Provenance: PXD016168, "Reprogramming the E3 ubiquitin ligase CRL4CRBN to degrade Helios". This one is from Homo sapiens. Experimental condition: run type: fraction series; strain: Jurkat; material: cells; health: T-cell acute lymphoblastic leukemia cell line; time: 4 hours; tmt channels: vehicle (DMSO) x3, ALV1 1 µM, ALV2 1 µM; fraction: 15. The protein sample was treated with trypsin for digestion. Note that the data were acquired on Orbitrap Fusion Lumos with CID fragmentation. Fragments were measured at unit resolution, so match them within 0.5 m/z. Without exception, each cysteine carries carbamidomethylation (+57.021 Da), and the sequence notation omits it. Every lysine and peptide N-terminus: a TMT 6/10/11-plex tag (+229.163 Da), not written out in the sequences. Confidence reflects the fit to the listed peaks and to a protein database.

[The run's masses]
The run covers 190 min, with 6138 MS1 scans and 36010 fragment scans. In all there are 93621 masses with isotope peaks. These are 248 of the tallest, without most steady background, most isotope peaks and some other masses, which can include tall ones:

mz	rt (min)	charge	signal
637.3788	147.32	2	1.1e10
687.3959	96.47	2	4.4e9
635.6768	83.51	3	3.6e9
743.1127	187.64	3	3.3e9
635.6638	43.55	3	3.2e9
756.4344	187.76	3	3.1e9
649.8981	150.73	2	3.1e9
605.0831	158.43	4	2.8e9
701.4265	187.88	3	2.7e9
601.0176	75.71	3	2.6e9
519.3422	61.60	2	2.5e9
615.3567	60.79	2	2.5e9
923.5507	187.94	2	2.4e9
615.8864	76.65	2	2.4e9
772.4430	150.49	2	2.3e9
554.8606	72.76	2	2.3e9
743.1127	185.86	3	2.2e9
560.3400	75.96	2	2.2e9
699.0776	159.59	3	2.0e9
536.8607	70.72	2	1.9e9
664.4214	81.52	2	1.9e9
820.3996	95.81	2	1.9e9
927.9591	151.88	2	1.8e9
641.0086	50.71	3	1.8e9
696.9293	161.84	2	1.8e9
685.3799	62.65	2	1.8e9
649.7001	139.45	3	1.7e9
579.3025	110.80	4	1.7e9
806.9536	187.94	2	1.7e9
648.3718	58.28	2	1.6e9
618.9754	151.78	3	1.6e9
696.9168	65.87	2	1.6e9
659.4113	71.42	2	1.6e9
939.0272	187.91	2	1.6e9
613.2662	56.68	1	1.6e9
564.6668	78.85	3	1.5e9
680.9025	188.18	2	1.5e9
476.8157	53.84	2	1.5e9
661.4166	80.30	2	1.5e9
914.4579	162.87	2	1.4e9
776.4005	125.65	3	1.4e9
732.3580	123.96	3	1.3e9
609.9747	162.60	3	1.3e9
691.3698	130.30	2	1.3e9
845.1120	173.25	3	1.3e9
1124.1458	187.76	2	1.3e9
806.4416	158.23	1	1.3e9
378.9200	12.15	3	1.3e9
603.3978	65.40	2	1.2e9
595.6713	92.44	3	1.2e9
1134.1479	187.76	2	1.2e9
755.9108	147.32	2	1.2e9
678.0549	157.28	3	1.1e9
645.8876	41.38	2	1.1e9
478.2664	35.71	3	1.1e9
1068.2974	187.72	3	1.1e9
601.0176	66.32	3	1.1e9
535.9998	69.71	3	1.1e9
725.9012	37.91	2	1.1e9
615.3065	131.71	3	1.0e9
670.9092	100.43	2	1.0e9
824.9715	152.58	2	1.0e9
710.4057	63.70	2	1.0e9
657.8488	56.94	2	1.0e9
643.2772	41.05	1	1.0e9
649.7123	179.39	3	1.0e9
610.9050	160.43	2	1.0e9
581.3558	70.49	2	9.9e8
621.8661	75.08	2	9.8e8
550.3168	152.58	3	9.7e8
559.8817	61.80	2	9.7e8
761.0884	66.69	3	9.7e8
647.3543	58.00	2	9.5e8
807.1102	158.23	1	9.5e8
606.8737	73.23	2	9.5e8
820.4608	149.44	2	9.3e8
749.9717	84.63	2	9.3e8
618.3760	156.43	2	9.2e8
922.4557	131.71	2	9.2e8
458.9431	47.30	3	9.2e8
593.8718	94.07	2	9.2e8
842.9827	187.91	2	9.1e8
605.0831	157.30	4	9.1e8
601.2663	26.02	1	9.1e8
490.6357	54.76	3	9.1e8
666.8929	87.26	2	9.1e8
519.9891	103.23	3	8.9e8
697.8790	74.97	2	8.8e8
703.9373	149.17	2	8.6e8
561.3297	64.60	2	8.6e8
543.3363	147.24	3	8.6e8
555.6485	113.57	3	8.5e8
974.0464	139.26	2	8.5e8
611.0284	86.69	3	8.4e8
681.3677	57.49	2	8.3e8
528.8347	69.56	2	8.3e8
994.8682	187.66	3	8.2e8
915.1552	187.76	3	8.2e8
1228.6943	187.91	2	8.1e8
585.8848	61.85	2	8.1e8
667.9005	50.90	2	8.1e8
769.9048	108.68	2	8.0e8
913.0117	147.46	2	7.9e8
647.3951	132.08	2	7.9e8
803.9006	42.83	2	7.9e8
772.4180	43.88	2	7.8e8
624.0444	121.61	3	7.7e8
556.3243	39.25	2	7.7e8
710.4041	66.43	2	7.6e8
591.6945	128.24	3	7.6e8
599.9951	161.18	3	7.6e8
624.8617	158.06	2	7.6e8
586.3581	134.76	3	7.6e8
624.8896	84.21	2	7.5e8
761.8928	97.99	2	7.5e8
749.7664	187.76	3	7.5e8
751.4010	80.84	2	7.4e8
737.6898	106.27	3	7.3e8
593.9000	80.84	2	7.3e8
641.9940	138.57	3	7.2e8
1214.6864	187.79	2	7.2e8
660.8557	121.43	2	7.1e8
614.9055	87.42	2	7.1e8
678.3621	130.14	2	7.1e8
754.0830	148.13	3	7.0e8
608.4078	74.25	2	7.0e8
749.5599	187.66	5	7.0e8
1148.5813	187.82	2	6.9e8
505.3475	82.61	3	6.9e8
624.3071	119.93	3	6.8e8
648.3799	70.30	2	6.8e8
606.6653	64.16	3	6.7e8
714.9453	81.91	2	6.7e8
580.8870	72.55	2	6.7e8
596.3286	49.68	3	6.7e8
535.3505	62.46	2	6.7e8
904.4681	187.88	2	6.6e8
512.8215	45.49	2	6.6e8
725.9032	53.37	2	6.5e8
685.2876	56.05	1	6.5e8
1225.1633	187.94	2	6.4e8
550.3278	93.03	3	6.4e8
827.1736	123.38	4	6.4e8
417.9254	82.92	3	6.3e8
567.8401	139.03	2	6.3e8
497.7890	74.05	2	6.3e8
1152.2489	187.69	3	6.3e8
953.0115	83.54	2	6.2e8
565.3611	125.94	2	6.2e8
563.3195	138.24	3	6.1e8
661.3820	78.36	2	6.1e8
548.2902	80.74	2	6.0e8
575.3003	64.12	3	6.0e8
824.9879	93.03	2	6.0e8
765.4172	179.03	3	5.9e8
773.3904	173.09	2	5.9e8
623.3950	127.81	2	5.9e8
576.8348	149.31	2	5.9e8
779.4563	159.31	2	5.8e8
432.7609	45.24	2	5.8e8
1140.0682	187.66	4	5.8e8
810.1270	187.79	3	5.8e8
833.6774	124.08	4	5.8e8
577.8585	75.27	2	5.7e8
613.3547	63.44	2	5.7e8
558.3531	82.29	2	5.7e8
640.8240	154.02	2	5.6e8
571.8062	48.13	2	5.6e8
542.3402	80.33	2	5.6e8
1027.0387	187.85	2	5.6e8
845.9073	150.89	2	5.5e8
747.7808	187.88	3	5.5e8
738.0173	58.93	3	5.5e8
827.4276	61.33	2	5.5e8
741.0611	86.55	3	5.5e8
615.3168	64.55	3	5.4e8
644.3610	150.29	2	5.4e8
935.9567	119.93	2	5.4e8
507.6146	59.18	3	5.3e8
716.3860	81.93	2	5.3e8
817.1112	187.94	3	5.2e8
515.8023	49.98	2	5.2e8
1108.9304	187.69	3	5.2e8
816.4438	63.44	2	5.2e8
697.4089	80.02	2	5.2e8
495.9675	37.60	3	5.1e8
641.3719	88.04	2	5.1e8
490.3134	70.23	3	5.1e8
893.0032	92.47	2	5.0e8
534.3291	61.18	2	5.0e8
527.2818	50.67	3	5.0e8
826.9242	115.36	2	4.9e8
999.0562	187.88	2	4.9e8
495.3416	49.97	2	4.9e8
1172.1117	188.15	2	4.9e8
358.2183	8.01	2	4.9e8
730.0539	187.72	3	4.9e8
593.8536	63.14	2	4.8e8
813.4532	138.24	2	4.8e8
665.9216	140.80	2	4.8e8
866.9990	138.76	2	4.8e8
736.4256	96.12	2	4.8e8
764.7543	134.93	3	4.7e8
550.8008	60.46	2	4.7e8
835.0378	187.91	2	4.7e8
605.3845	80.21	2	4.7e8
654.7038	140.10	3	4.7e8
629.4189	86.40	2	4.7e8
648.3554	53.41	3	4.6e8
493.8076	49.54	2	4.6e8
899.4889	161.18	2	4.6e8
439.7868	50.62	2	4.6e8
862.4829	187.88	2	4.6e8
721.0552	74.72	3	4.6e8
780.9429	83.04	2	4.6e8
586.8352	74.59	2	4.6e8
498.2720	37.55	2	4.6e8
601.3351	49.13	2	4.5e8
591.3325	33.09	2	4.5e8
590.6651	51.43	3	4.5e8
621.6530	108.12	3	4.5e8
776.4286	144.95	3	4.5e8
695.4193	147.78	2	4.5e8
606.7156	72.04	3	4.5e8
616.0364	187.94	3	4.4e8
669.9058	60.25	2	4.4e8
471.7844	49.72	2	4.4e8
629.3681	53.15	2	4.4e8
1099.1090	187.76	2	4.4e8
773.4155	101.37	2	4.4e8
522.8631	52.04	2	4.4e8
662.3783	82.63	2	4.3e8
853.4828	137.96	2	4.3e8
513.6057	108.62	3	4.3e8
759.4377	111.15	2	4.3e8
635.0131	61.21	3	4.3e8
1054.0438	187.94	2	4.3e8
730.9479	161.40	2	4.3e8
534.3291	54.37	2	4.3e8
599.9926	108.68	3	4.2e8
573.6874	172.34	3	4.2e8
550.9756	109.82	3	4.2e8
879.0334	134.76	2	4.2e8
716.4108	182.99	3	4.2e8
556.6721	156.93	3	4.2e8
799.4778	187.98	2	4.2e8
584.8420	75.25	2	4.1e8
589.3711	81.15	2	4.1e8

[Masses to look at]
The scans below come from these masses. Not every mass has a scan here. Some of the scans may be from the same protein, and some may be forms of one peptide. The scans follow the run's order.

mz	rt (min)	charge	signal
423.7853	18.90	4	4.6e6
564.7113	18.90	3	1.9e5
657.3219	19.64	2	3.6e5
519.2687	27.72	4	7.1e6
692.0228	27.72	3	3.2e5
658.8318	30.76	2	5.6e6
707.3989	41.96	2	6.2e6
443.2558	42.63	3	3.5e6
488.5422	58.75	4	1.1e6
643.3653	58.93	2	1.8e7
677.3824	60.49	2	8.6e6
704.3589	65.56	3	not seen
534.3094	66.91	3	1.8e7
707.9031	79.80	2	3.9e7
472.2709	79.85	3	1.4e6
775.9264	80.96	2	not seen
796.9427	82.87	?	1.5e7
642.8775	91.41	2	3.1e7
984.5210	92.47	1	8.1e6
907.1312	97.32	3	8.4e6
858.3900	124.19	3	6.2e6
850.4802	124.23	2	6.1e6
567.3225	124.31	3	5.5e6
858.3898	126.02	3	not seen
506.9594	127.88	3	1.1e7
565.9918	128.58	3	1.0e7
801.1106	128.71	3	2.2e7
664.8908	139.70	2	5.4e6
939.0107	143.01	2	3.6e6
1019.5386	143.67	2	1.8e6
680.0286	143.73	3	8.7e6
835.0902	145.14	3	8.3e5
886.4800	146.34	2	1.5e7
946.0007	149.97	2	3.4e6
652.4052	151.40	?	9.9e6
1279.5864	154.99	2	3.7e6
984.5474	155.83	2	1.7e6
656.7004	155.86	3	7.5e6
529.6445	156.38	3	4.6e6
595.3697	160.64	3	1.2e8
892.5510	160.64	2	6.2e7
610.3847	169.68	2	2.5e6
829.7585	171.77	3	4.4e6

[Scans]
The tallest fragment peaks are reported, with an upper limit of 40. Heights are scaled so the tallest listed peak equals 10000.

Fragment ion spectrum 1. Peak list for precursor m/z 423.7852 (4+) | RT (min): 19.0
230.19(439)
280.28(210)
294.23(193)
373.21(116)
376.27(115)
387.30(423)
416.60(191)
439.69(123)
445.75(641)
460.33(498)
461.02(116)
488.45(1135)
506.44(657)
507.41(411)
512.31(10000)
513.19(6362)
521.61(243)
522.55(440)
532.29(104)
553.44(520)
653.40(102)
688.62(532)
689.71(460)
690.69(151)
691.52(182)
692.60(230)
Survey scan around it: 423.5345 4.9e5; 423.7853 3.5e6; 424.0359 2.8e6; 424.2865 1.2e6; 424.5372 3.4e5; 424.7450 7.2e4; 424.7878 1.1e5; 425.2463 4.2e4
Possible identities:
- KGESVKK [90%]
Peak labels: y6++ at 553.44, y4++ at 460.33, b3++ at 387.30

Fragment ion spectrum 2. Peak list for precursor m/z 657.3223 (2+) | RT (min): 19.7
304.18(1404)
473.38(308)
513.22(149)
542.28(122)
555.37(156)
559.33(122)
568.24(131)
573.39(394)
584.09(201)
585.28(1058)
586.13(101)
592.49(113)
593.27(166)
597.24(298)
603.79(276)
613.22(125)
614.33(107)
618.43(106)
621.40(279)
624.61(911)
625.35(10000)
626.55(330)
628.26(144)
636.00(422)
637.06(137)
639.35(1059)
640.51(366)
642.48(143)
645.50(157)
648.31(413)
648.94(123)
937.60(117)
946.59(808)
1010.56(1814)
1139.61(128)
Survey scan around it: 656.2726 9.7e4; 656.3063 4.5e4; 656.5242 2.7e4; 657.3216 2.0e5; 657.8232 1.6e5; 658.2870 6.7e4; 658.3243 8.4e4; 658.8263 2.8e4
Possible identities:
- M(ox)YGGQIDER [98%]
Peak labels: b7 at 1010.56, y2 at 304.18, parent-H2O++ at 648.31, b3 at 597.24

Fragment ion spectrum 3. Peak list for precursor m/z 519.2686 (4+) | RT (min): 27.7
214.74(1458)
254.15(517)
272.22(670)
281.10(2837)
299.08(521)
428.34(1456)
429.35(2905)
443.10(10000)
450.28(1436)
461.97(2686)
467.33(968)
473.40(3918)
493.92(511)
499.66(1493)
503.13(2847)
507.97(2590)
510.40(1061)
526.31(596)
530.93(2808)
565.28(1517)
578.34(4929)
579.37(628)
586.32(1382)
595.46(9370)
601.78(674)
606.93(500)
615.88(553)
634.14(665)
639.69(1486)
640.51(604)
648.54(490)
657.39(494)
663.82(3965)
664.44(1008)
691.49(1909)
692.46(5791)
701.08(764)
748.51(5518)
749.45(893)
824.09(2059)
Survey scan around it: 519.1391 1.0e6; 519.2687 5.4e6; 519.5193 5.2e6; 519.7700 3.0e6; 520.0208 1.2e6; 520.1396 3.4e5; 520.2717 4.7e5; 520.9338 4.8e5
Possible identities:
- YGQLGHEDTTSLDRPR [99%]
Peak labels: y11+++ or b6++ at 443.10, y10++ at 595.46, y12++ at 692.46, b5 at 748.51, b3 at 578.34, y11++ at 663.82, y8++ at 473.40, y9++ at 530.93, y12+++ at 461.97, b7++ at 507.97, b13++ at 824.09, b4 at 691.49, b8++ at 565.28, y13+++ at 499.66, y3++ at 214.74, y3 at 428.34, b2 at 450.28, y10-H2O++ at 586.32, b5 iso1 at 749.45, b11-H2O++ at 701.08, y2 at 272.22, b3 iso1 at 579.37, y4-NH3 at 526.31, b9++ at 615.88, y2-H2O at 254.15, b9-H2O++ at 606.93, b10-H2O++ at 657.39

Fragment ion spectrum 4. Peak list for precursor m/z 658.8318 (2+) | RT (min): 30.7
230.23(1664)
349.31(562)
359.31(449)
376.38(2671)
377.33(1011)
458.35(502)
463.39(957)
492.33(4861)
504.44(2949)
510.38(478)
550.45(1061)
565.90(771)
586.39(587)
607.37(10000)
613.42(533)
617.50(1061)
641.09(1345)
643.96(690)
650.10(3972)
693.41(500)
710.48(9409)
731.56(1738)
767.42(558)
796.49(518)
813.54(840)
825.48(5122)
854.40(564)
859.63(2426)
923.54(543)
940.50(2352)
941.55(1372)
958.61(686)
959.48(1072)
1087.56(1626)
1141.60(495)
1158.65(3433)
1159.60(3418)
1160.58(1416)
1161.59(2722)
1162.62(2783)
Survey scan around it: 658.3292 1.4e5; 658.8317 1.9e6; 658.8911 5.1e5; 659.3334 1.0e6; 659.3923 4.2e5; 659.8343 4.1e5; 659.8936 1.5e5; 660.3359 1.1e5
Possible identities:
- FDDCSSK [99%]
Peak labels: b3 at 607.37, y4 at 710.48, y5 at 825.48, b2 at 492.33, parent-H2O++ at 650.10, y1 at 376.38, y6 at 940.50, y3 at 550.45, b1 at 377.33, y2 at 463.39, b5 at 854.40, a1 at 349.31, b4 at 767.42, y4-NH3 at 693.41, y1-NH3 at 359.31

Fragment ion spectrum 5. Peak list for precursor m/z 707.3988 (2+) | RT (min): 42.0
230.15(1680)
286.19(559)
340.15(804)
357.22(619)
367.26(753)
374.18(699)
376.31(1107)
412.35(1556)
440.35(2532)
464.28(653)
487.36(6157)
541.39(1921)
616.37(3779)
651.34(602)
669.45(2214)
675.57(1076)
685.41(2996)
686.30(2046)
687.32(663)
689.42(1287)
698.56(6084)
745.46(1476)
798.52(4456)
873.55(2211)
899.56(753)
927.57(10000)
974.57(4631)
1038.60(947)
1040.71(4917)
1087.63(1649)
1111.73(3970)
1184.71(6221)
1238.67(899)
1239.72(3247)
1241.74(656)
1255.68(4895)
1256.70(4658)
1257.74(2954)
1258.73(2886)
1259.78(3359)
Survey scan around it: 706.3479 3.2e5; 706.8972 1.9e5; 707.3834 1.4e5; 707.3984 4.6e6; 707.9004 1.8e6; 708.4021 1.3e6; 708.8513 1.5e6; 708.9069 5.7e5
Possible identities:
- PLTQEEIAQR [99%]
Peak labels: b6 at 927.57, y4 at 487.36, parent-H2O++ at 698.56, b7 at 1040.71, y8 at 974.57, b5 at 798.52, b8 at 1111.73, y5 at 616.37, b9 at 1239.72, b2 at 440.35, b4 at 669.45, y7 at 873.55, b3 at 541.39, y9 at 1087.63, a2 at 412.35, y6 at 745.46, a6 at 899.56, y3 at 374.18, y3-NH3 at 357.22, b4-H2O at 651.34, y2-NH3 at 286.19

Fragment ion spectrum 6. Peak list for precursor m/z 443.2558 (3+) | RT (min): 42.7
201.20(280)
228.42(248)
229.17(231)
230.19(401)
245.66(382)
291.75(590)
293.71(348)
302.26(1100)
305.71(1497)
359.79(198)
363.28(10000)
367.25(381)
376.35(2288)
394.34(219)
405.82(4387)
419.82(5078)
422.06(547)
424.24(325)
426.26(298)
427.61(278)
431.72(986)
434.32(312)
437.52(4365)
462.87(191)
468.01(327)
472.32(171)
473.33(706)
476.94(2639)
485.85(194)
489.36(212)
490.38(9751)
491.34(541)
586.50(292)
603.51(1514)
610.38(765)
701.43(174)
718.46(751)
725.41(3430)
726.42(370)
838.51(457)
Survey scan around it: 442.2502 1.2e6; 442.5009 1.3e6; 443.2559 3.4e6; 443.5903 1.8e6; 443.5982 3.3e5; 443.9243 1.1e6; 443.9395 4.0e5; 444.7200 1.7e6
Possible identities:
- HGWDINK [99%]
Peak labels: b4++ at 363.28, y2 at 490.38, b5++ at 419.82, parent-H2O+++ at 437.52, b4 at 725.41, b6++ at 476.94, y1 at 376.35, y3 at 603.51, b3++ at 305.71, y3++ at 302.26, b3 at 610.38, y4 at 718.46, y2-NH3 at 473.33, y2 iso1 at 491.34, b5 at 838.51, b1 at 367.25, b4 iso1 at 726.42, b2 at 424.24, y3-NH3 at 586.50, y2-H2O at 472.32

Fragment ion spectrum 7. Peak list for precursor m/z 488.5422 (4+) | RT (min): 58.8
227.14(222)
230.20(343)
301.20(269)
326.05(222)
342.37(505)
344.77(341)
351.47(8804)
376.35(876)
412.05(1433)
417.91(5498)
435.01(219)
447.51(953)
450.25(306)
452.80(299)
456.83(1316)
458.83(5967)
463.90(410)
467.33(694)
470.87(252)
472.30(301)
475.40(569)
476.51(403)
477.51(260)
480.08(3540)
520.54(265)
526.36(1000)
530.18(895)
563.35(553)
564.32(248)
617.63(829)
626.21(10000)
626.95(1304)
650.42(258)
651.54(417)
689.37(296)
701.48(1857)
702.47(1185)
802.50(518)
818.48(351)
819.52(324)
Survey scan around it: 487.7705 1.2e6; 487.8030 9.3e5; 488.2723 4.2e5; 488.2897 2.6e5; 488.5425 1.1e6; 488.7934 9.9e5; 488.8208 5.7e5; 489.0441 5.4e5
Possible identities:
- YGISNEKPEVK [99%]
Peak labels: b7++ at 626.21, y4++ at 351.47, y4 at 701.48, b6++ at 447.51, y5++ at 530.18, y1 at 376.35, y2 at 475.40, b3 at 563.35, y7++ at 651.54, b2 at 450.25, b4 at 650.42, b3 iso1 at 564.32

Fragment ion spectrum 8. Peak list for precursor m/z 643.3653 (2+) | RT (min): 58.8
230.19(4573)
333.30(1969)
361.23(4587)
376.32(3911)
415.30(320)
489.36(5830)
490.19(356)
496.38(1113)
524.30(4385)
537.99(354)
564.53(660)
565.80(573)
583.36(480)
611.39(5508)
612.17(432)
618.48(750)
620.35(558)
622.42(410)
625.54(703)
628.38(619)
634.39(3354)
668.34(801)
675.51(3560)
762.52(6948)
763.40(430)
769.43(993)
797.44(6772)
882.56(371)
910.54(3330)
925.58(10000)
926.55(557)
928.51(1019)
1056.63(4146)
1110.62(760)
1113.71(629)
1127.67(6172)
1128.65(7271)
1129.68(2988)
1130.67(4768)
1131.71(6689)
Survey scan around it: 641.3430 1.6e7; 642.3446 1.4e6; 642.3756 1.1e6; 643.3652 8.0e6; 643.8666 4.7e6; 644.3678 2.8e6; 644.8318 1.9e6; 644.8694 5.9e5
Possible identities:
- MYSGELK [99%]
Peak labels: y6 at 925.58, y5 at 762.52, b5 at 797.44, y2 at 489.36, b3 at 611.39, b1 at 361.23, b2 at 524.30, y1 at 376.32, y4 at 675.51, parent-H2O++ at 634.39, b6 at 910.54, a1 at 333.30, a2 at 496.38, a5 at 769.43, b4 at 668.34, y3 at 618.48, y6 iso1 at 926.55, a3 at 583.36, y5 iso1 at 763.40, a6 at 882.56, y2 iso1 at 490.19

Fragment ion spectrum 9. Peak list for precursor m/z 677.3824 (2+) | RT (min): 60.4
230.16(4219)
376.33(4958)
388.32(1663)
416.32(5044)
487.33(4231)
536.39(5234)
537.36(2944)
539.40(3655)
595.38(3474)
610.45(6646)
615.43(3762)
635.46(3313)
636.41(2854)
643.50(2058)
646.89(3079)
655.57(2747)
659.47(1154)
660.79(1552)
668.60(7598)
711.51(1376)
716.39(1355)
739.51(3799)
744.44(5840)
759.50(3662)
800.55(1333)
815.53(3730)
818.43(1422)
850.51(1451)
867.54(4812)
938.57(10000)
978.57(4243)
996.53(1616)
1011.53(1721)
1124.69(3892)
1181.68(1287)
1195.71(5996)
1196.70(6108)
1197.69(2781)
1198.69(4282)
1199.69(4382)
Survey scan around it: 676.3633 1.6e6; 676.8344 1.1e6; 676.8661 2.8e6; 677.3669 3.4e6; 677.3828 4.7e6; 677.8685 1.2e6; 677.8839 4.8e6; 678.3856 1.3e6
Possible identities:
- WAQEAYK [99%]
Peak labels: y6 at 938.57, parent-H2O++ at 668.60, y3 at 610.45, b4 at 744.44, b1 at 416.32, y1 at 376.33, y5 at 867.54, b6 at 978.57, b2 at 487.33, y4 at 739.51, b3 at 615.43, b5 at 815.53, y2 at 539.40, a1 at 388.32, y5-NH3 at 850.51, a4 at 716.39

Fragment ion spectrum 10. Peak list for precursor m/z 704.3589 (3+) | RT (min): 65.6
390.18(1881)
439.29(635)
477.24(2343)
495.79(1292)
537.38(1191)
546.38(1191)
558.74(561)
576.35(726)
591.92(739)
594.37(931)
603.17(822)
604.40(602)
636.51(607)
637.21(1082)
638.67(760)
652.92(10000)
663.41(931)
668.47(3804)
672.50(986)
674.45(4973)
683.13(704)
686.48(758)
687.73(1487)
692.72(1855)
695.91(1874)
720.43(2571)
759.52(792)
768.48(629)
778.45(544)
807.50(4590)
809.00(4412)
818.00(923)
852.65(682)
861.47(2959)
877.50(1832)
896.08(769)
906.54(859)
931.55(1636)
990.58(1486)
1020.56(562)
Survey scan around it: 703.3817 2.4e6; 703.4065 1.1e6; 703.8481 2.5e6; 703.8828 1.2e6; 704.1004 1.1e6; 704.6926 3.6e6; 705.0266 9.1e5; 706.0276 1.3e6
Possible identities:
- M(ox)GGTDAVITNVSGSVSSAGR [99%]
Peak labels: b11++ at 652.92, y9 at 807.50, b15-H2O++ at 809.00, b16++ at 861.47, y8 at 720.43, y5 at 477.24, y4 at 390.18, b7 at 877.50, b18-H2O++ at 931.55, b8 at 990.58, b8++ at 495.79, b9++ at 546.38, b10-H2O++ at 594.37, y7 at 663.41, b15++ at 818.00, y10 at 906.54, b14-H2O++ at 759.52, b17-H2O++ at 896.08, y6 at 576.35, b16-H2O++ at 852.65, b7++ at 439.29, b14++ at 768.48, y11 at 1020.56, b6 at 778.45

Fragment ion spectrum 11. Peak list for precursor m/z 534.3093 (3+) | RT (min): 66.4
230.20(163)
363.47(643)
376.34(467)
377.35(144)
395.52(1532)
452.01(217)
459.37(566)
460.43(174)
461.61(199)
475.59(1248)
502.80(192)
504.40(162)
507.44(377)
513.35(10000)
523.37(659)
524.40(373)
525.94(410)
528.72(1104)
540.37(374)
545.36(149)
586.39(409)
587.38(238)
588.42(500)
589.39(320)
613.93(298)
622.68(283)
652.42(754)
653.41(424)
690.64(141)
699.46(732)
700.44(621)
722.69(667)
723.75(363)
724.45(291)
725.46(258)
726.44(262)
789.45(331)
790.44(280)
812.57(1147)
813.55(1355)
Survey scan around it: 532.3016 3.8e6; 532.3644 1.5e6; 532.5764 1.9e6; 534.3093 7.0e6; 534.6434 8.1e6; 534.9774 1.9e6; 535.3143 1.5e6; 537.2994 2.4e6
Possible identities:
- ELNILHEM(ox)K [99%]
Peak labels: y4++ at 395.52, b6++ at 475.59, b5 at 812.57, parent-H2O+++ at 528.72, y3 at 652.42, b4 at 699.46, y2 at 523.37, y1 at 376.34, y3 iso1 at 653.41, b3 at 586.39, y4 at 789.45, y5++ at 452.01, y1 iso1 at 377.35

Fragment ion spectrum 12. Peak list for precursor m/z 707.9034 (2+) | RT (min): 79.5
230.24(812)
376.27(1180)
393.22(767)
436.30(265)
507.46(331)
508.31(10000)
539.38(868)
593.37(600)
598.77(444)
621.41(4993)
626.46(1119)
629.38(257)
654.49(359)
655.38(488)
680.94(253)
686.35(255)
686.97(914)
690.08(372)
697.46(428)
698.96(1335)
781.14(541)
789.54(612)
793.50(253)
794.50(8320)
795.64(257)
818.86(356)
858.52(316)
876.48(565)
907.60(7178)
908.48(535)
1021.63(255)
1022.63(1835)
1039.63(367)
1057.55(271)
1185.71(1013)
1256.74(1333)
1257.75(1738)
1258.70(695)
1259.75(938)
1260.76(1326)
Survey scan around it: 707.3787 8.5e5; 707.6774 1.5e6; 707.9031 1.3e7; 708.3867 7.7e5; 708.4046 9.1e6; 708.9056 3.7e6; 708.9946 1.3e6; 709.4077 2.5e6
Possible identities:
- YDLPASYK [99%]
Peak labels: b2 at 508.31, y5 at 794.50, y6 at 907.60, b3 at 621.41, y7 at 1022.63, parent-H2O++ at 698.96, y1 at 376.27, y3 at 626.46, y2 at 539.38, b1 at 393.22, b5 at 789.54, a3 at 593.37, b6 at 876.48, y6 iso1 at 908.48, y4 at 697.46, b7 at 1039.63, b6-H2O at 858.52, y5 iso1 at 795.64, b7-H2O at 1021.63

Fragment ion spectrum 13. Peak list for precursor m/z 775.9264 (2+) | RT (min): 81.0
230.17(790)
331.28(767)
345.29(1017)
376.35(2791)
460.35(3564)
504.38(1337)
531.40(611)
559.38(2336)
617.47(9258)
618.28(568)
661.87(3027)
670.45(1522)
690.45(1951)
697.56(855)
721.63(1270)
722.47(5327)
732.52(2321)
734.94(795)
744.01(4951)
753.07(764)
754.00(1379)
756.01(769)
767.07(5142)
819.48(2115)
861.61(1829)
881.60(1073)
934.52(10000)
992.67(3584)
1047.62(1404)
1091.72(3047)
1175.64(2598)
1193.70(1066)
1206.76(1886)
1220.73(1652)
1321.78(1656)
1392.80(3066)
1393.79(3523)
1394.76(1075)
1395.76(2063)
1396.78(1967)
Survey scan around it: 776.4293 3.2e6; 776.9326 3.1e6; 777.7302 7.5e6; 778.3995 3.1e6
Possible identities:
- TEVMEDLQK [99%]
Peak labels: b6 at 934.52, y3 at 617.47, parent-H2O++ at 767.07, y6 at 992.67, b2 at 460.35, y7 at 1091.72, y1 at 376.35, b8 at 1175.64, b3 at 559.38, y4 at 732.52, b5 at 819.48, b4 at 690.45, y5 at 861.61, y8 at 1220.73, b7 at 1047.62, y2 at 504.38, b1 at 331.28, a3 at 531.40, y3 iso1 at 618.28

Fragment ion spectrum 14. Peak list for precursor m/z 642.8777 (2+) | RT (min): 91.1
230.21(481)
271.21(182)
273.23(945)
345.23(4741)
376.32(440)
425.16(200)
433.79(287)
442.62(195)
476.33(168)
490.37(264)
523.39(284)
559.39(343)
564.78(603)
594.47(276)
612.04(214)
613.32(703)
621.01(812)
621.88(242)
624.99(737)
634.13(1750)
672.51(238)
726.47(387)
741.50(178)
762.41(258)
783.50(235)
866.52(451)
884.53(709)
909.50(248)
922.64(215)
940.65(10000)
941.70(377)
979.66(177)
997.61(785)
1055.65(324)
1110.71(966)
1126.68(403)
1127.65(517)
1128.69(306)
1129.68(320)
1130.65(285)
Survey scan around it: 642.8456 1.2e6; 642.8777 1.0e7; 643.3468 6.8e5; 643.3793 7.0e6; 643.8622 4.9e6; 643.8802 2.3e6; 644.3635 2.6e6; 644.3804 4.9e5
Possible identities:
- DPGNLGTILR [99%]
Peak labels: y9 at 940.65, b1 at 345.23, parent-H2O++ at 634.13, b9 at 1110.71, b8 at 997.61, b7 at 884.53, b4 at 613.32, b7-H2O at 866.52, b5 at 726.47, y9 iso1 at 941.70, y5 at 559.39, y6 at 672.51, b6 at 783.50, y9-H2O at 922.64, y2-NH3 at 271.21, b8-H2O at 979.66

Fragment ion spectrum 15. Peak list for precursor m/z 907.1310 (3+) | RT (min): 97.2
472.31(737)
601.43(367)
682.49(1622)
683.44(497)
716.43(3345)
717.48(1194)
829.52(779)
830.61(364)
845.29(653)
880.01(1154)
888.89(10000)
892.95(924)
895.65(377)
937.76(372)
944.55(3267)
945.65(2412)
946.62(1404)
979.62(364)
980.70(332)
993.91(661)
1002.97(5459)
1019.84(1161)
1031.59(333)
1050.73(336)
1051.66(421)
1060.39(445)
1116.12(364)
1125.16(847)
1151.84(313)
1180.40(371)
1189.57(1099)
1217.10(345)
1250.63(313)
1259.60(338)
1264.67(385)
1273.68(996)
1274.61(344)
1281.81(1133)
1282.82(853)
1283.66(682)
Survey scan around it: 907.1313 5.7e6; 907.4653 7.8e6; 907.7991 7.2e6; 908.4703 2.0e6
Possible identities:
- LEEDIS(fo)SSMTNSTAASRPPVTLR [35%]
- none of these [65%]
Peak labels: y17++ or b15-H2O++ at 888.89, y19++ at 1002.97, b4 at 716.43, b6 at 944.55, b6 iso1 at 945.65, y6 at 682.49, b4 iso1 at 717.48, b17++ at 1019.84, b5 at 829.52, b2 at 472.31, y16++ at 845.29, y6 iso1 at 683.44, b3 at 601.43, b5 iso1 at 830.61, y9-NH3 at 979.62, y10-NH3 at 1050.73, b7 at 1031.59

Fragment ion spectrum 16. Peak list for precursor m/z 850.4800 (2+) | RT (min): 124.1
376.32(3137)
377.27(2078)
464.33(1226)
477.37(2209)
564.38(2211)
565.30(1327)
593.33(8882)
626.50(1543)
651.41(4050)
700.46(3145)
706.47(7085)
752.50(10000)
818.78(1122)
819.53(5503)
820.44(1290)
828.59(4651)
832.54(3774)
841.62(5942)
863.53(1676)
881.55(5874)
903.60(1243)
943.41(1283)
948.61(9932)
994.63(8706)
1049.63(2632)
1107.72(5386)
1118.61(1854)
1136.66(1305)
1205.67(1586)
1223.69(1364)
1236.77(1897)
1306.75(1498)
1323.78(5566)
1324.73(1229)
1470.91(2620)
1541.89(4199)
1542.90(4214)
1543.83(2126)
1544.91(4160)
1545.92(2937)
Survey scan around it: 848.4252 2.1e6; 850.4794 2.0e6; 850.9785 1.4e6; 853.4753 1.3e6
Possible identities:
- FSEILETSSTK [99%]
Peak labels: y5 at 752.50, b6 at 948.61, b3 at 593.33, y7 at 994.63, b4 at 706.47, parent-H2O++ at 841.62, y6 at 881.55, y10 at 1323.78, b5 at 819.53, y8 at 1107.72, y4 at 651.41, y1 at 376.32, b7 at 1049.63, y3 at 564.38, y2 at 477.37, b1 at 377.27, y9 at 1236.77, b8-H2O at 1118.61, y6-H2O at 863.53, b9-H2O at 1205.67, b10-H2O or y10-NH3 at 1306.75, b9 at 1223.69, b8 at 1136.66, b5 iso1 at 820.44, b2 at 464.33

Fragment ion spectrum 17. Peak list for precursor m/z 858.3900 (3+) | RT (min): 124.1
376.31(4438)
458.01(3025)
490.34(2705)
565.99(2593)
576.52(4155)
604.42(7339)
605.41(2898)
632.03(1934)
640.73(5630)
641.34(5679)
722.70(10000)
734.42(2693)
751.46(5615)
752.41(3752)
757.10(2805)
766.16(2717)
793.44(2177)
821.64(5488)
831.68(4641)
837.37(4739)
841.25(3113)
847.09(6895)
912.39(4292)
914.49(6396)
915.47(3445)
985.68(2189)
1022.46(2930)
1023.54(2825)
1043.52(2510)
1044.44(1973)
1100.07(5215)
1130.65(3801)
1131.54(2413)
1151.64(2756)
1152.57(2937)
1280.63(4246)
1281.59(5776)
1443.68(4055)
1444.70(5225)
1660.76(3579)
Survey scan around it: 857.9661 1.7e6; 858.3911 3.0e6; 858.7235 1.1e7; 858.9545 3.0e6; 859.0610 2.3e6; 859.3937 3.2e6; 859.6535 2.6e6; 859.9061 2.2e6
Possible identities:
- WDFDTQEEYSEYM(ox)NNK [99%]
Peak labels: b9++ at 722.70, y3 at 604.42, y5 at 914.49, b8++ at 640.73, y4 at 751.46, b11-H2O++ at 821.64, y1 at 376.31, b8 at 1280.63, b9 at 1443.68, y7 at 1130.65, y5 iso1 at 915.47, y5++ at 458.01, y3 iso1 at 605.41, b10-H2O++ at 757.10, b7 at 1151.64, b10++ at 766.16, y2 at 490.34, y4-NH3 at 734.42, y7++ at 565.99, y6 at 1043.52, y7 iso1 at 1131.54, b13++ at 985.68, b4 at 793.44, y6 iso1 at 1044.44, b8-H2O++ at 632.03

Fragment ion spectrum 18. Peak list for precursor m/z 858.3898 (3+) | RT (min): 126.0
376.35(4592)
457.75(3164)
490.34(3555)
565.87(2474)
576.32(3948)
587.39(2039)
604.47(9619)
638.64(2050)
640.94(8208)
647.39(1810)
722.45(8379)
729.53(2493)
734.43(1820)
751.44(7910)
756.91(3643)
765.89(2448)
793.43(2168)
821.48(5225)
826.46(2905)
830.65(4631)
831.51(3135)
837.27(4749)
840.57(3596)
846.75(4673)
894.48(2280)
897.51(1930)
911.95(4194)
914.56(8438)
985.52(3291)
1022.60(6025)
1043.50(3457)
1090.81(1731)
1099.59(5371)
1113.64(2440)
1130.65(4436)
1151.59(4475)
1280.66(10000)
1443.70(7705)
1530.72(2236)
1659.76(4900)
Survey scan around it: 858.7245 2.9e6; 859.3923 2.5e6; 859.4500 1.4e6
Same precursor as scan 17, but 2 min later. Recurring here: that scan's y1, y2, y3, y4, y5, y6, y7 and y7++.
Possible identities:
- WDFDTQEEYSEYM(ox)NNK [99%]
Peak labels: b8 at 1280.66, y3 at 604.47, y5 at 914.56, b9++ at 722.45, b8++ at 640.94, y4 at 751.44, b9 at 1443.70, b6 at 1022.60, b15++ at 1099.59, b11-H2O++ at 821.48, b11 at 1659.76, b11++ at 830.65, y1 at 376.35, b7 at 1151.59, y7 at 1130.65, b12++ at 911.95, b10-H2O++ at 756.91, y11++ at 840.57, y2 at 490.34, y6 at 1043.50, b13++ at 985.52, y7++ at 565.87, b10++ at 765.89, y7-NH3 at 1113.64, b5 at 894.48, b10 at 1530.72, b4 at 793.43, y8-H2O++ at 638.64, y3-NH3 at 587.39, y5-NH3 at 897.51, y4-NH3 at 734.43, y8++ at 647.39, b15-H2O++ at 1090.81

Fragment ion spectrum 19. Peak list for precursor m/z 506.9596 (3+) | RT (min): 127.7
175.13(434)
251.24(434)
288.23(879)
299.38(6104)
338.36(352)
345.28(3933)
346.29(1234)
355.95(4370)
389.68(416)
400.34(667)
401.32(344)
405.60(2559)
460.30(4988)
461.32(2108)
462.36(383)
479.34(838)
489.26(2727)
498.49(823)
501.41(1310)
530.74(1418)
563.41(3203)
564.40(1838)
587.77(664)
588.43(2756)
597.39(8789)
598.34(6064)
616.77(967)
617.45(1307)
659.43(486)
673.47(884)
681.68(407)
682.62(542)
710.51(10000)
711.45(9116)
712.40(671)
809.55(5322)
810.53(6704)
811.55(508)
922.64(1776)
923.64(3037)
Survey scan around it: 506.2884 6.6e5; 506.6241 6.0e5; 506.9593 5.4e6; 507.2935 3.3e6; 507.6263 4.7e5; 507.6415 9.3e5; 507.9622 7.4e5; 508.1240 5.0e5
Possible identities:
- AVYFVLHDGLR [99%]
Peak labels: y6 or b4 at 710.51, y5 at 597.39, y5++ at 299.38, y7 or b5 at 809.55, y4 at 460.30, y6++ at 355.95, y3 at 345.28, b3 at 563.41, y7++ or b5++ at 405.60, y4 iso1 at 461.32, b6 at 922.64, b7++ at 530.74, parent-H2O+++ at 501.41, b9++ at 616.77, y2 at 288.23, b2 at 400.34, b8++ at 587.77, y1 at 175.13

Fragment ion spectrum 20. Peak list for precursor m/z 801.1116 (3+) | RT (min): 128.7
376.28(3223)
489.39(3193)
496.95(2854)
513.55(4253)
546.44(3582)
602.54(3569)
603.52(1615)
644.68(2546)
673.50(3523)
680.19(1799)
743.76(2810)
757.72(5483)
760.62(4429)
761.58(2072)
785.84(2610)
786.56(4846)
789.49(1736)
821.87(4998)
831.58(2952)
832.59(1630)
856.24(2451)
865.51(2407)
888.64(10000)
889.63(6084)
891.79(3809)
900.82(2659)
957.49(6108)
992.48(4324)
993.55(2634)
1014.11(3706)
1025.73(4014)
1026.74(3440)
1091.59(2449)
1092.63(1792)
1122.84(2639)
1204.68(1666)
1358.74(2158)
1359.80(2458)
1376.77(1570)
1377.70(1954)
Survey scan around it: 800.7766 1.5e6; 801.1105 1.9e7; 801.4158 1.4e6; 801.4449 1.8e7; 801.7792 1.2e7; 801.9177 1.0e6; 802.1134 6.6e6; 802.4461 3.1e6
Possible identities:
- GSTECVEVLTAHGASALIK [99%]
Peak labels: y7 at 888.64, y7 iso1 at 889.63, b12++ at 757.72, b14++ at 821.87, y5 at 760.62, b7 at 992.48, y8 at 1025.73, y3 at 602.54, y4 at 673.50, y1 at 376.28, y2 at 489.39, y6 at 831.58, b7++ at 496.95, b16++ at 900.82, b7 iso1 at 993.55, b13++ at 785.84, b15-H2O++ at 856.24, b8 at 1091.59, b11-H2O at 1358.74, y5 iso1 at 761.58, b8 iso1 at 1092.63, b9 at 1204.68, y6 iso1 at 832.59, y3 iso1 at 603.52, b11 at 1376.77

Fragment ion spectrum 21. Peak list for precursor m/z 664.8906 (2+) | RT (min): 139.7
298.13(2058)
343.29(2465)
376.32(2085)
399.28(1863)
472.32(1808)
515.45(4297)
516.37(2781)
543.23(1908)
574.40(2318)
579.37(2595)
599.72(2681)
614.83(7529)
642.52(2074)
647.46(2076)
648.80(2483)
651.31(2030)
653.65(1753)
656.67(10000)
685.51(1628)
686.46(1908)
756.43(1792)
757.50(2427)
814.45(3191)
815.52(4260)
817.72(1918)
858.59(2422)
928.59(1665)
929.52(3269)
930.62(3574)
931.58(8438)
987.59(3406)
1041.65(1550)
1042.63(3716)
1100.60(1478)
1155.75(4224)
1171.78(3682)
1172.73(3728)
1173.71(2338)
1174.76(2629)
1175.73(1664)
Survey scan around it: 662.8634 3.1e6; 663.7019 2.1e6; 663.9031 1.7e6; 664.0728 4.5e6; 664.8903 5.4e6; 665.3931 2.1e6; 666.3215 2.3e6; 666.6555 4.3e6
Possible identities:
- LENVENLLR [99%]
Peak labels: y4 at 515.45, b5 at 814.45, b1 at 343.29, b2 at 472.32, b6 at 928.59, b4 at 685.51, b7 at 1041.65

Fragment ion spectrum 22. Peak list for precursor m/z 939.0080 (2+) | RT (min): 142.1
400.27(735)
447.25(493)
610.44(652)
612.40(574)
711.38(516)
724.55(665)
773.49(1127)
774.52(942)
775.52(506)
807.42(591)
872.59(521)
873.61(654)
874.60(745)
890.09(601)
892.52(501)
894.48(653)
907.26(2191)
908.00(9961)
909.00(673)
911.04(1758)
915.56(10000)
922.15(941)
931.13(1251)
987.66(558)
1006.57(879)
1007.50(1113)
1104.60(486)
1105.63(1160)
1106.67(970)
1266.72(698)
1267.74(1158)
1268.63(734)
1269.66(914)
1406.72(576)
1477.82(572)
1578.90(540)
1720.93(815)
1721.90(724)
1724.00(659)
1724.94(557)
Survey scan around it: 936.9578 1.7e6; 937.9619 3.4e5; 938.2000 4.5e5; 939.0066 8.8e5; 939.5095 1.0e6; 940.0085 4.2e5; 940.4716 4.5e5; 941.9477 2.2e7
Possible identities:
- ATACQMLVYYAK [90%]
Peak labels: b9 at 1267.74, y4 at 773.49, b6-H2O at 874.60, b9 iso1 at 1268.63, y3 at 610.44, b7-H2O at 987.66, y5 at 872.59, b6 at 892.52, y2 at 447.25, b8 at 1104.60

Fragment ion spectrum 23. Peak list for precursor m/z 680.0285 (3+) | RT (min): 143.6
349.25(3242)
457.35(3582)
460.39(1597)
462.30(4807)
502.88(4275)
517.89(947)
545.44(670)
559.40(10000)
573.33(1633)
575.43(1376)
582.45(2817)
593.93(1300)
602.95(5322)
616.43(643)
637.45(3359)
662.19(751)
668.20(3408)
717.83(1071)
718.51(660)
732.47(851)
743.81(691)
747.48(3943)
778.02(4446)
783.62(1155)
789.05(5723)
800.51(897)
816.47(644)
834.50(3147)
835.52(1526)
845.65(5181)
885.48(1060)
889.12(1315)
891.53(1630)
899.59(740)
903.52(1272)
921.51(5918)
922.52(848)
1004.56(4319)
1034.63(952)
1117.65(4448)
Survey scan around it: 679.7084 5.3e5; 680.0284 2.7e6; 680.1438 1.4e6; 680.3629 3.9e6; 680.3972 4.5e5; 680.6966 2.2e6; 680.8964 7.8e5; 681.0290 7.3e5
Possible identities:
- TTLADCLISSN(deam)GIISSR [95%]
Peak labels: b8++ at 559.40, y9 at 921.51, b13++ at 789.05, b9++ at 602.95, b14++ at 845.65, y4 at 462.30, b8 at 1117.65, b7 at 1004.56, y7 at 747.48, b10-H2O++ at 637.45, y3 at 349.25, y8 at 834.50, b6 at 891.53, y8 iso1 at 835.52, y5 at 575.43, b15++ at 889.12, b9-H2O++ at 593.93, y9-H2O at 903.52, y10 at 1034.63, y10++ at 517.89, b12++ at 732.47, y9 iso1 at 922.52, b3 at 545.44, y8-H2O at 816.47, b4 at 616.43

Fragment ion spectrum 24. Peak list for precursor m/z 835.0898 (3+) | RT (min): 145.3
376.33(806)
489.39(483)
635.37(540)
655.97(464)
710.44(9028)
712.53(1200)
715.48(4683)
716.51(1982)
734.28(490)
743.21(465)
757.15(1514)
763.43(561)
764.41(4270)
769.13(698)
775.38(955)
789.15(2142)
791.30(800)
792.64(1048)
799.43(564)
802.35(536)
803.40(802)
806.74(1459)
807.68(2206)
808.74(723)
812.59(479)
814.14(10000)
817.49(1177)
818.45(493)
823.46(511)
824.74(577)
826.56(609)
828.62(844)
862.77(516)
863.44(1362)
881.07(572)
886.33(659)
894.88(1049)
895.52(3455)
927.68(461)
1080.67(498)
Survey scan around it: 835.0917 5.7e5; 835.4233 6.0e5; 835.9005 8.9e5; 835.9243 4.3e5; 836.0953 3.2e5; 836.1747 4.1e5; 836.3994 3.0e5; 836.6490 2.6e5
Possible identities:
- DFWNQCM(ox)PDHVIPEIK [90%]
Peak labels: y4 at 715.48, a4 at 764.41, b10++ at 789.15, y4 iso1 at 716.51, y10++ at 712.53, b12++ at 894.88, y11++ or b4 at 792.64, b4-NH3 at 775.38, y5 at 828.62, y1 at 376.33, b6 at 1080.67, y2 at 489.39, y6 at 927.68

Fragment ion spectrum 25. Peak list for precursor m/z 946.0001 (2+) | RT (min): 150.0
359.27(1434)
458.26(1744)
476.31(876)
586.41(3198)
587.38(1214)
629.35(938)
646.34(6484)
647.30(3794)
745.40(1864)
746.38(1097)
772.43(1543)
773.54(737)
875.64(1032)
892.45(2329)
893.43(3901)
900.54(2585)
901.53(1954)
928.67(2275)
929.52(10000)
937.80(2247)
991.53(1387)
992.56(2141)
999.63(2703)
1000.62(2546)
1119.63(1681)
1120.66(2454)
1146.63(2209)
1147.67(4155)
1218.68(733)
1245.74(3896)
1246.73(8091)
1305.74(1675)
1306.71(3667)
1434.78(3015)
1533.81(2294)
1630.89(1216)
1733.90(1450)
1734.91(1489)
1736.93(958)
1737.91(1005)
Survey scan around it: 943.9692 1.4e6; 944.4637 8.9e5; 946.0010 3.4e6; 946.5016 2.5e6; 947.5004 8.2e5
Possible identities:
- EVQWQVFVPSAESR [99%]
Peak labels: y6 at 646.34, b8 at 1245.74, b3 at 586.41, b6 at 999.63, b5 at 900.54, y8 at 892.45, parent-NH3++ at 937.80, b7 at 1146.63, y7 at 745.40, b2 at 458.26, y10 at 1119.63, y11 at 1305.74, b4 at 772.43, b1 at 359.27, y9 at 991.53, b3 iso1 at 587.38, y7 iso1 at 746.38, y6-NH3 at 629.35, b4 iso1 at 773.54

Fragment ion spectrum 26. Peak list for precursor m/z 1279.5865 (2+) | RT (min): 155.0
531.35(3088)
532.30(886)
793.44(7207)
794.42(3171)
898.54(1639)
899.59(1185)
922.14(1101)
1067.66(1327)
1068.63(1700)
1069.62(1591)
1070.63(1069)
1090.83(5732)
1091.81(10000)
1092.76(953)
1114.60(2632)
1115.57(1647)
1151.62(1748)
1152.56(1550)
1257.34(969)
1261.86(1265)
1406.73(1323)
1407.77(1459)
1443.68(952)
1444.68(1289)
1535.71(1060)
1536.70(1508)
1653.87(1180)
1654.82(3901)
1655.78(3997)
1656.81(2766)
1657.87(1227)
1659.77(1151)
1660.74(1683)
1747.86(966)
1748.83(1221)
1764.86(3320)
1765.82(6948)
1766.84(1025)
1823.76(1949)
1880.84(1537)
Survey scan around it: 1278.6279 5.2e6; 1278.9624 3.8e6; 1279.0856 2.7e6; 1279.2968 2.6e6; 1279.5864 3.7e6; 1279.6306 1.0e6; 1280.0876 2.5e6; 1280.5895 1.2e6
Possible identities:
- WDFDTQEEYSEYMNNK at M+1 [90%]
Peak labels: b4 at 793.44, y12 at 1764.86, b4 iso1 at 794.42, b2 at 531.35, y7 at 1114.60, b7 at 1151.62, y7 iso1 at 1115.57, y5 at 898.54, b7 iso1 at 1152.56, y9 iso1 at 1407.77, y9 at 1406.73, y12-NH3 iso1 at 1748.83, y5 iso1 at 899.59, b11 at 1659.77, y10 at 1535.71, y12-NH3 at 1747.86, b9 at 1443.68, b2 iso1 at 532.30

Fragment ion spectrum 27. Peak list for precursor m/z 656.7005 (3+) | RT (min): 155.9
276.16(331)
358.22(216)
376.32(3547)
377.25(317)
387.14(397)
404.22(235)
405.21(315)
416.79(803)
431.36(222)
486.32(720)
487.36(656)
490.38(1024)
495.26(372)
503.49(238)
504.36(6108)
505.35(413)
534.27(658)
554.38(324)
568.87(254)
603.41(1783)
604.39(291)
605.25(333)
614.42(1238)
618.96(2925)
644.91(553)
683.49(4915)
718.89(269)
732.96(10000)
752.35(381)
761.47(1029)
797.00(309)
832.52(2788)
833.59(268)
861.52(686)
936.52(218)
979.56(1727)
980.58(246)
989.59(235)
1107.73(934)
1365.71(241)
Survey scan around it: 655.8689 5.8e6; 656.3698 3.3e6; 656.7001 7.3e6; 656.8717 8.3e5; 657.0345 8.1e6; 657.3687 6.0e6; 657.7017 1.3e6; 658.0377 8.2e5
Possible identities:
- SSPIFAFQEEVQK [99%]
Peak labels: b11++ at 732.96, y2 at 504.36, b10++ at 683.49, y1 at 376.32, b9++ at 618.96, b6 at 832.52, y3 at 603.41, b7 at 979.56, b4 at 614.42, b5 at 761.47, b7++ at 490.38, b8 at 1107.73, b6++ at 416.79, y5 at 861.52, y2 iso1 at 505.35, y6++ at 495.26, b8++ at 554.38, y1 iso1 at 377.25, b12++ at 797.00, b6 iso1 at 833.59, y7++ at 568.87, b7 iso1 at 980.58, b10 at 1365.71, y6 at 989.59, b2 at 404.22, y5++ at 431.36

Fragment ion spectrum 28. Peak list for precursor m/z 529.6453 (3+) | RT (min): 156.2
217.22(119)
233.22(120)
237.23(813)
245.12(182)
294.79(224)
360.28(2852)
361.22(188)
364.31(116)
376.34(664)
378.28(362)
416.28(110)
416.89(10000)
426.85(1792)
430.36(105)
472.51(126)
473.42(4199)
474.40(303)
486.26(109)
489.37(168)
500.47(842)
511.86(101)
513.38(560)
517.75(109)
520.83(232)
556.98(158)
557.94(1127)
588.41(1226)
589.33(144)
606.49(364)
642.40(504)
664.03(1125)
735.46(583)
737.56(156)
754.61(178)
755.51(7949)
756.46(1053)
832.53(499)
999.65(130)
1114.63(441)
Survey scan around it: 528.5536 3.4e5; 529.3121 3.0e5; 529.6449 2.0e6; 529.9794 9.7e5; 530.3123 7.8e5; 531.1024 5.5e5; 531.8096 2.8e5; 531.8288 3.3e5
Possible identities:
- SLPDIPFDPK [99%]
Peak labels: y5++ at 416.89, b5 at 755.51, y2 at 473.42, b6++ at 426.85, y3 at 588.41, b8++ at 557.94, b5 iso1 at 756.46, b7++ at 500.47, y2++ at 237.23, y1 at 376.34, y4 at 735.46, b4 at 642.40, y5 at 832.53, b8 at 1114.63, b9++ at 606.49, b5++ at 378.28, y2 iso1 at 474.40, y3++ at 294.79, y3 iso1 at 589.33, b7 at 999.65, b2 at 430.36

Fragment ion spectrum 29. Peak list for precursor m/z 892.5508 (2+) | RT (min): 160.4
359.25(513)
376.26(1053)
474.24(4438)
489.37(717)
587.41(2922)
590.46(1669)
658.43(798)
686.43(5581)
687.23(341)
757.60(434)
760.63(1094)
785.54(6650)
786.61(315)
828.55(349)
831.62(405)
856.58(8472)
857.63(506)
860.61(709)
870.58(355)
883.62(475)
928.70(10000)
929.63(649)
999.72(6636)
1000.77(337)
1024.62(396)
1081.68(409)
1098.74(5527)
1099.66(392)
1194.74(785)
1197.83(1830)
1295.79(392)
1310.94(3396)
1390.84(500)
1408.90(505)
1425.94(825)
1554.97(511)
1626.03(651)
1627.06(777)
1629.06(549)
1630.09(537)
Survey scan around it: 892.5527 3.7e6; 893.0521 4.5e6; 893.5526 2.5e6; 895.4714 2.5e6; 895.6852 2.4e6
Possible identities:
- EDLVVAPAGITLK [99%]
Peak labels: y7 at 928.70, b6 at 856.58, b5 at 785.54, y8 at 999.72, b4 at 686.43, y9 at 1098.74, b2 at 474.24, y11 at 1310.94, b3 at 587.41, y10 at 1197.83, y3 at 590.46, y5 at 760.63, y1 at 376.26, y12 at 1425.94, a4 at 658.43, b10 at 1194.74, y2 at 489.37, y7 iso1 at 929.63, b6 iso1 at 857.63, b12-H2O at 1390.84, parent-H2O++ at 883.62, a5 at 757.60, b9 at 1081.68, y6 at 831.62, b8 at 1024.62, y9 iso1 at 1099.66, b11 at 1295.79, a6 at 828.55, b4 iso1 at 687.23, y8 iso1 at 1000.77, b5 iso1 at 786.61

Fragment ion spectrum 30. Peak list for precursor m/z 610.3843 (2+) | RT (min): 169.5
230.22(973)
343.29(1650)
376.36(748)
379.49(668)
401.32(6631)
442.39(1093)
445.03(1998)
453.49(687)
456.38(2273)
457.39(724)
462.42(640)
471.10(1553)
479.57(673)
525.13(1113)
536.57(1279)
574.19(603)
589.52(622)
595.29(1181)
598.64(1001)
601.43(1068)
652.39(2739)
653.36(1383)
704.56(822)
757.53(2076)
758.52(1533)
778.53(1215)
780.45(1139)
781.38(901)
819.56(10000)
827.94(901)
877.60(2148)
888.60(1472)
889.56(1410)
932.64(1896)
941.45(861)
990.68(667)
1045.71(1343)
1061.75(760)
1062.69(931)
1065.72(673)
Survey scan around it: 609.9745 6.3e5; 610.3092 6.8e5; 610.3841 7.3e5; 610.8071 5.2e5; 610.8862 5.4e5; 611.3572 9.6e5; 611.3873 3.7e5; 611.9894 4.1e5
Possible identities:
- LVYVDLLR [99%]
Peak labels: b5 at 819.56, y3 at 401.32, y7 at 877.60, b6 at 932.64, b1 at 343.29, b7 at 1045.71, y6 at 778.53, b2 at 442.39, parent-H2O++ at 601.43, b4 at 704.56

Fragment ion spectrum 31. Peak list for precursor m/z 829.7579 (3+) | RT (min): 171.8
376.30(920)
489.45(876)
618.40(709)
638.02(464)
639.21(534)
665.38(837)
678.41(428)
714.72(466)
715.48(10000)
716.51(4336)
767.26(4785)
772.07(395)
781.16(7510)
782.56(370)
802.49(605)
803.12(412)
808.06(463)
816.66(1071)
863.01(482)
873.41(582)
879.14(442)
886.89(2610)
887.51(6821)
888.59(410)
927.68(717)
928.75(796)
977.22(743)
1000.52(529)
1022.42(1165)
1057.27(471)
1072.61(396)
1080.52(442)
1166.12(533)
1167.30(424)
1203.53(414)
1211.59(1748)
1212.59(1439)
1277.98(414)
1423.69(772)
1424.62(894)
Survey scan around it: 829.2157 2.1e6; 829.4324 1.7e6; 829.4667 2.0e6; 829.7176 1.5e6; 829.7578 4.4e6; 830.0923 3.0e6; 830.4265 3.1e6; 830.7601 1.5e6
Compared with scan 24, the neutral mass is about 16.00 Da lighter. Shared peaks include scan 24's b6, y1, y2, y4 and y6. Shifted by that mass, divided by the ion's charge: scan 24's b10++ to 781.16, b12++ to 886.89.
Possible identities:
- DFWNQCMPDHVIPEIK [99%]
Peak labels: y4 at 715.48, b10++ at 781.16, y4 iso1 at 716.51, b12++ at 886.89, b7 at 1211.59, b7 iso1 at 1212.59, y1 at 376.30, y2 at 489.45, b9 at 1423.69, y6 at 927.68, y3 at 618.40, y9++ at 639.21, b6 at 1080.52, b3 at 678.41, b10-H2O++ at 772.07

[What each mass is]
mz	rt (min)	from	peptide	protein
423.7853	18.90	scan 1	KGESVKK	PCBP2
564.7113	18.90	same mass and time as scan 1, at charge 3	KGESVKK	PCBP2
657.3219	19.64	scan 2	M(ox)YGGQIDER	SIK3
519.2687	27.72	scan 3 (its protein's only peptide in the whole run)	YGQLGHEDTTSLDRPR	RCCD1 (rests on one peptide)
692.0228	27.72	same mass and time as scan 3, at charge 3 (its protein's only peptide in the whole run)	YGQLGHEDTTSLDRPR	RCCD1 (rests on one peptide)
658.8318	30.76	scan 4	FDDCSSK	DHX40
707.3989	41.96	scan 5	PLTQEEIAQR	EFL1
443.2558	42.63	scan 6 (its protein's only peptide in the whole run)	HGWDINK	IRF1 (rests on one peptide)
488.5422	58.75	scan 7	YGISNEKPEVK	PAF1
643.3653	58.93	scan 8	MYSGELK	IMPDH2 (or a close relative)
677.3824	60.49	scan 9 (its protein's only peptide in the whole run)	WAQEAYK	SKI (rests on one peptide)
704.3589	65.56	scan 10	M(ox)GGTDAVITNVSGSVSSAGR	BCOR
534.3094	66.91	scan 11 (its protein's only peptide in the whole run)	ELNILHEM(ox)K	ITGA4 (rests on one peptide)
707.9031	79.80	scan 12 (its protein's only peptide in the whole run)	YDLPASYK	METTL5 (rests on one peptide)
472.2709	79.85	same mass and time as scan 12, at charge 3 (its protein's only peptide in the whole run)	YDLPASYK	METTL5 (rests on one peptide)
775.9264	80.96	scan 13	TEVMEDLQK	SIK3
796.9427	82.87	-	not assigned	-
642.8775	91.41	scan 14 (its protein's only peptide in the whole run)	DPGNLGTILR	MRM3 (rests on one peptide)
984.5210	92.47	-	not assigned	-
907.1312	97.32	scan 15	LEEDIS(fo)SSMTNSTAASRPPVTLR (only a guess)	PCBP2, if the peptide is right
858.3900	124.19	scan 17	WDFDTQEEYSEYM(ox)NNK	IK
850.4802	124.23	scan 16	FSEILETSSTK	BCOR
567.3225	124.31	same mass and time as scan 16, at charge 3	FSEILETSSTK	BCOR
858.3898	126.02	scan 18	WDFDTQEEYSEYM(ox)NNK	IK
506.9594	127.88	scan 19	AVYFVLHDGLR	NISCH
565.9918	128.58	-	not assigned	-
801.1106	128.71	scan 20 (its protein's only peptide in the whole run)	GSTECVEVLTAHGASALIK	ANKRD52 (rests on one peptide)
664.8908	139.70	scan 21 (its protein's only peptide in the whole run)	LENVENLLR	ZNF746 (or a close relative) (rests on one peptide)
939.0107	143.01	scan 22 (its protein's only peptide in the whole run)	ATACQMLVYYAK	RANBP6 (rests on one peptide)
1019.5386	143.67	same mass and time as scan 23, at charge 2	TTLADCLISSN(deam)GIISSR	EFL1
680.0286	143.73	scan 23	TTLADCLISSN(deam)GIISSR	EFL1
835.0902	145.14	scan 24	DFWNQCM(ox)PDHVIPEIK	DHX40
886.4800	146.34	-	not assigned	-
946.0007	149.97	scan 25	EVQWQVFVPSAESR	NISCH
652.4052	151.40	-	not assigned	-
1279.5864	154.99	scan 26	WDFDTQEEYSEYMNNK at M+1	IK
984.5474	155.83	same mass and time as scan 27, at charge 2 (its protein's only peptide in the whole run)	SSPIFAFQEEVQK	SLC46A3 (rests on one peptide)
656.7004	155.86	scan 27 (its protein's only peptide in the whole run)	SSPIFAFQEEVQK	SLC46A3 (rests on one peptide)
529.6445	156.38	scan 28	SLPDIPFDPK	PAF1
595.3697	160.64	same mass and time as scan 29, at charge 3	EDLVVAPAGITLK	IMPDH2
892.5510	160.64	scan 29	EDLVVAPAGITLK	IMPDH2
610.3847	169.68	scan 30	LVYVDLLR	BCOR
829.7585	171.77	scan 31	DFWNQCMPDHVIPEIK	DHX40

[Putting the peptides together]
- Scans 2 and 13: 2 peptides of Serine/threonine-protein kinase SIK3 (SIK3, Q9Y2K2). These scans cover residues 477-485 and 661-669 of its 1321 residues.
- Scans 4, 24 and 31: 2 peptides of Probable ATP-dependent RNA helicase DHX40 (DHX40, Q8IX18). These scans cover residues 136-142 and 412-427 of its 779 residues.
- Scans 5 and 23: 2 peptides of Elongation factor-like GTPase 1 (EFL1, Q7Z2Z2). These scans cover residues 33-49 and 432-441 of its 1120 residues.
- Scans 7 and 28: 2 peptides of RNA polymerase II-associated factor 1 homolog (PAF1, Q8N7H5). These scans cover residues 38-47 and 144-154 of its 531 residues.
- Scans 8 and 29: 2 peptides of Inosine-5'-monophosphate dehydrogenase 2 (IMPDH2, P12268). These scans cover residues 183-195 and 483-489 of its 514 residues. 1 of the peptides could also come from a close relative.
- Scans 10, 16 and 30: 3 peptides of BCL-6 corepressor (BCOR, Q6W2J9). These scans cover residues 547-566, 764-774 and 803-810 of its 1755 residues.
- Scans 19 and 25: 2 peptides of Nischarin (NISCH, Q9Y2I1). These scans cover residues 1186-1196 and 1466-1479 of its 1504 residues.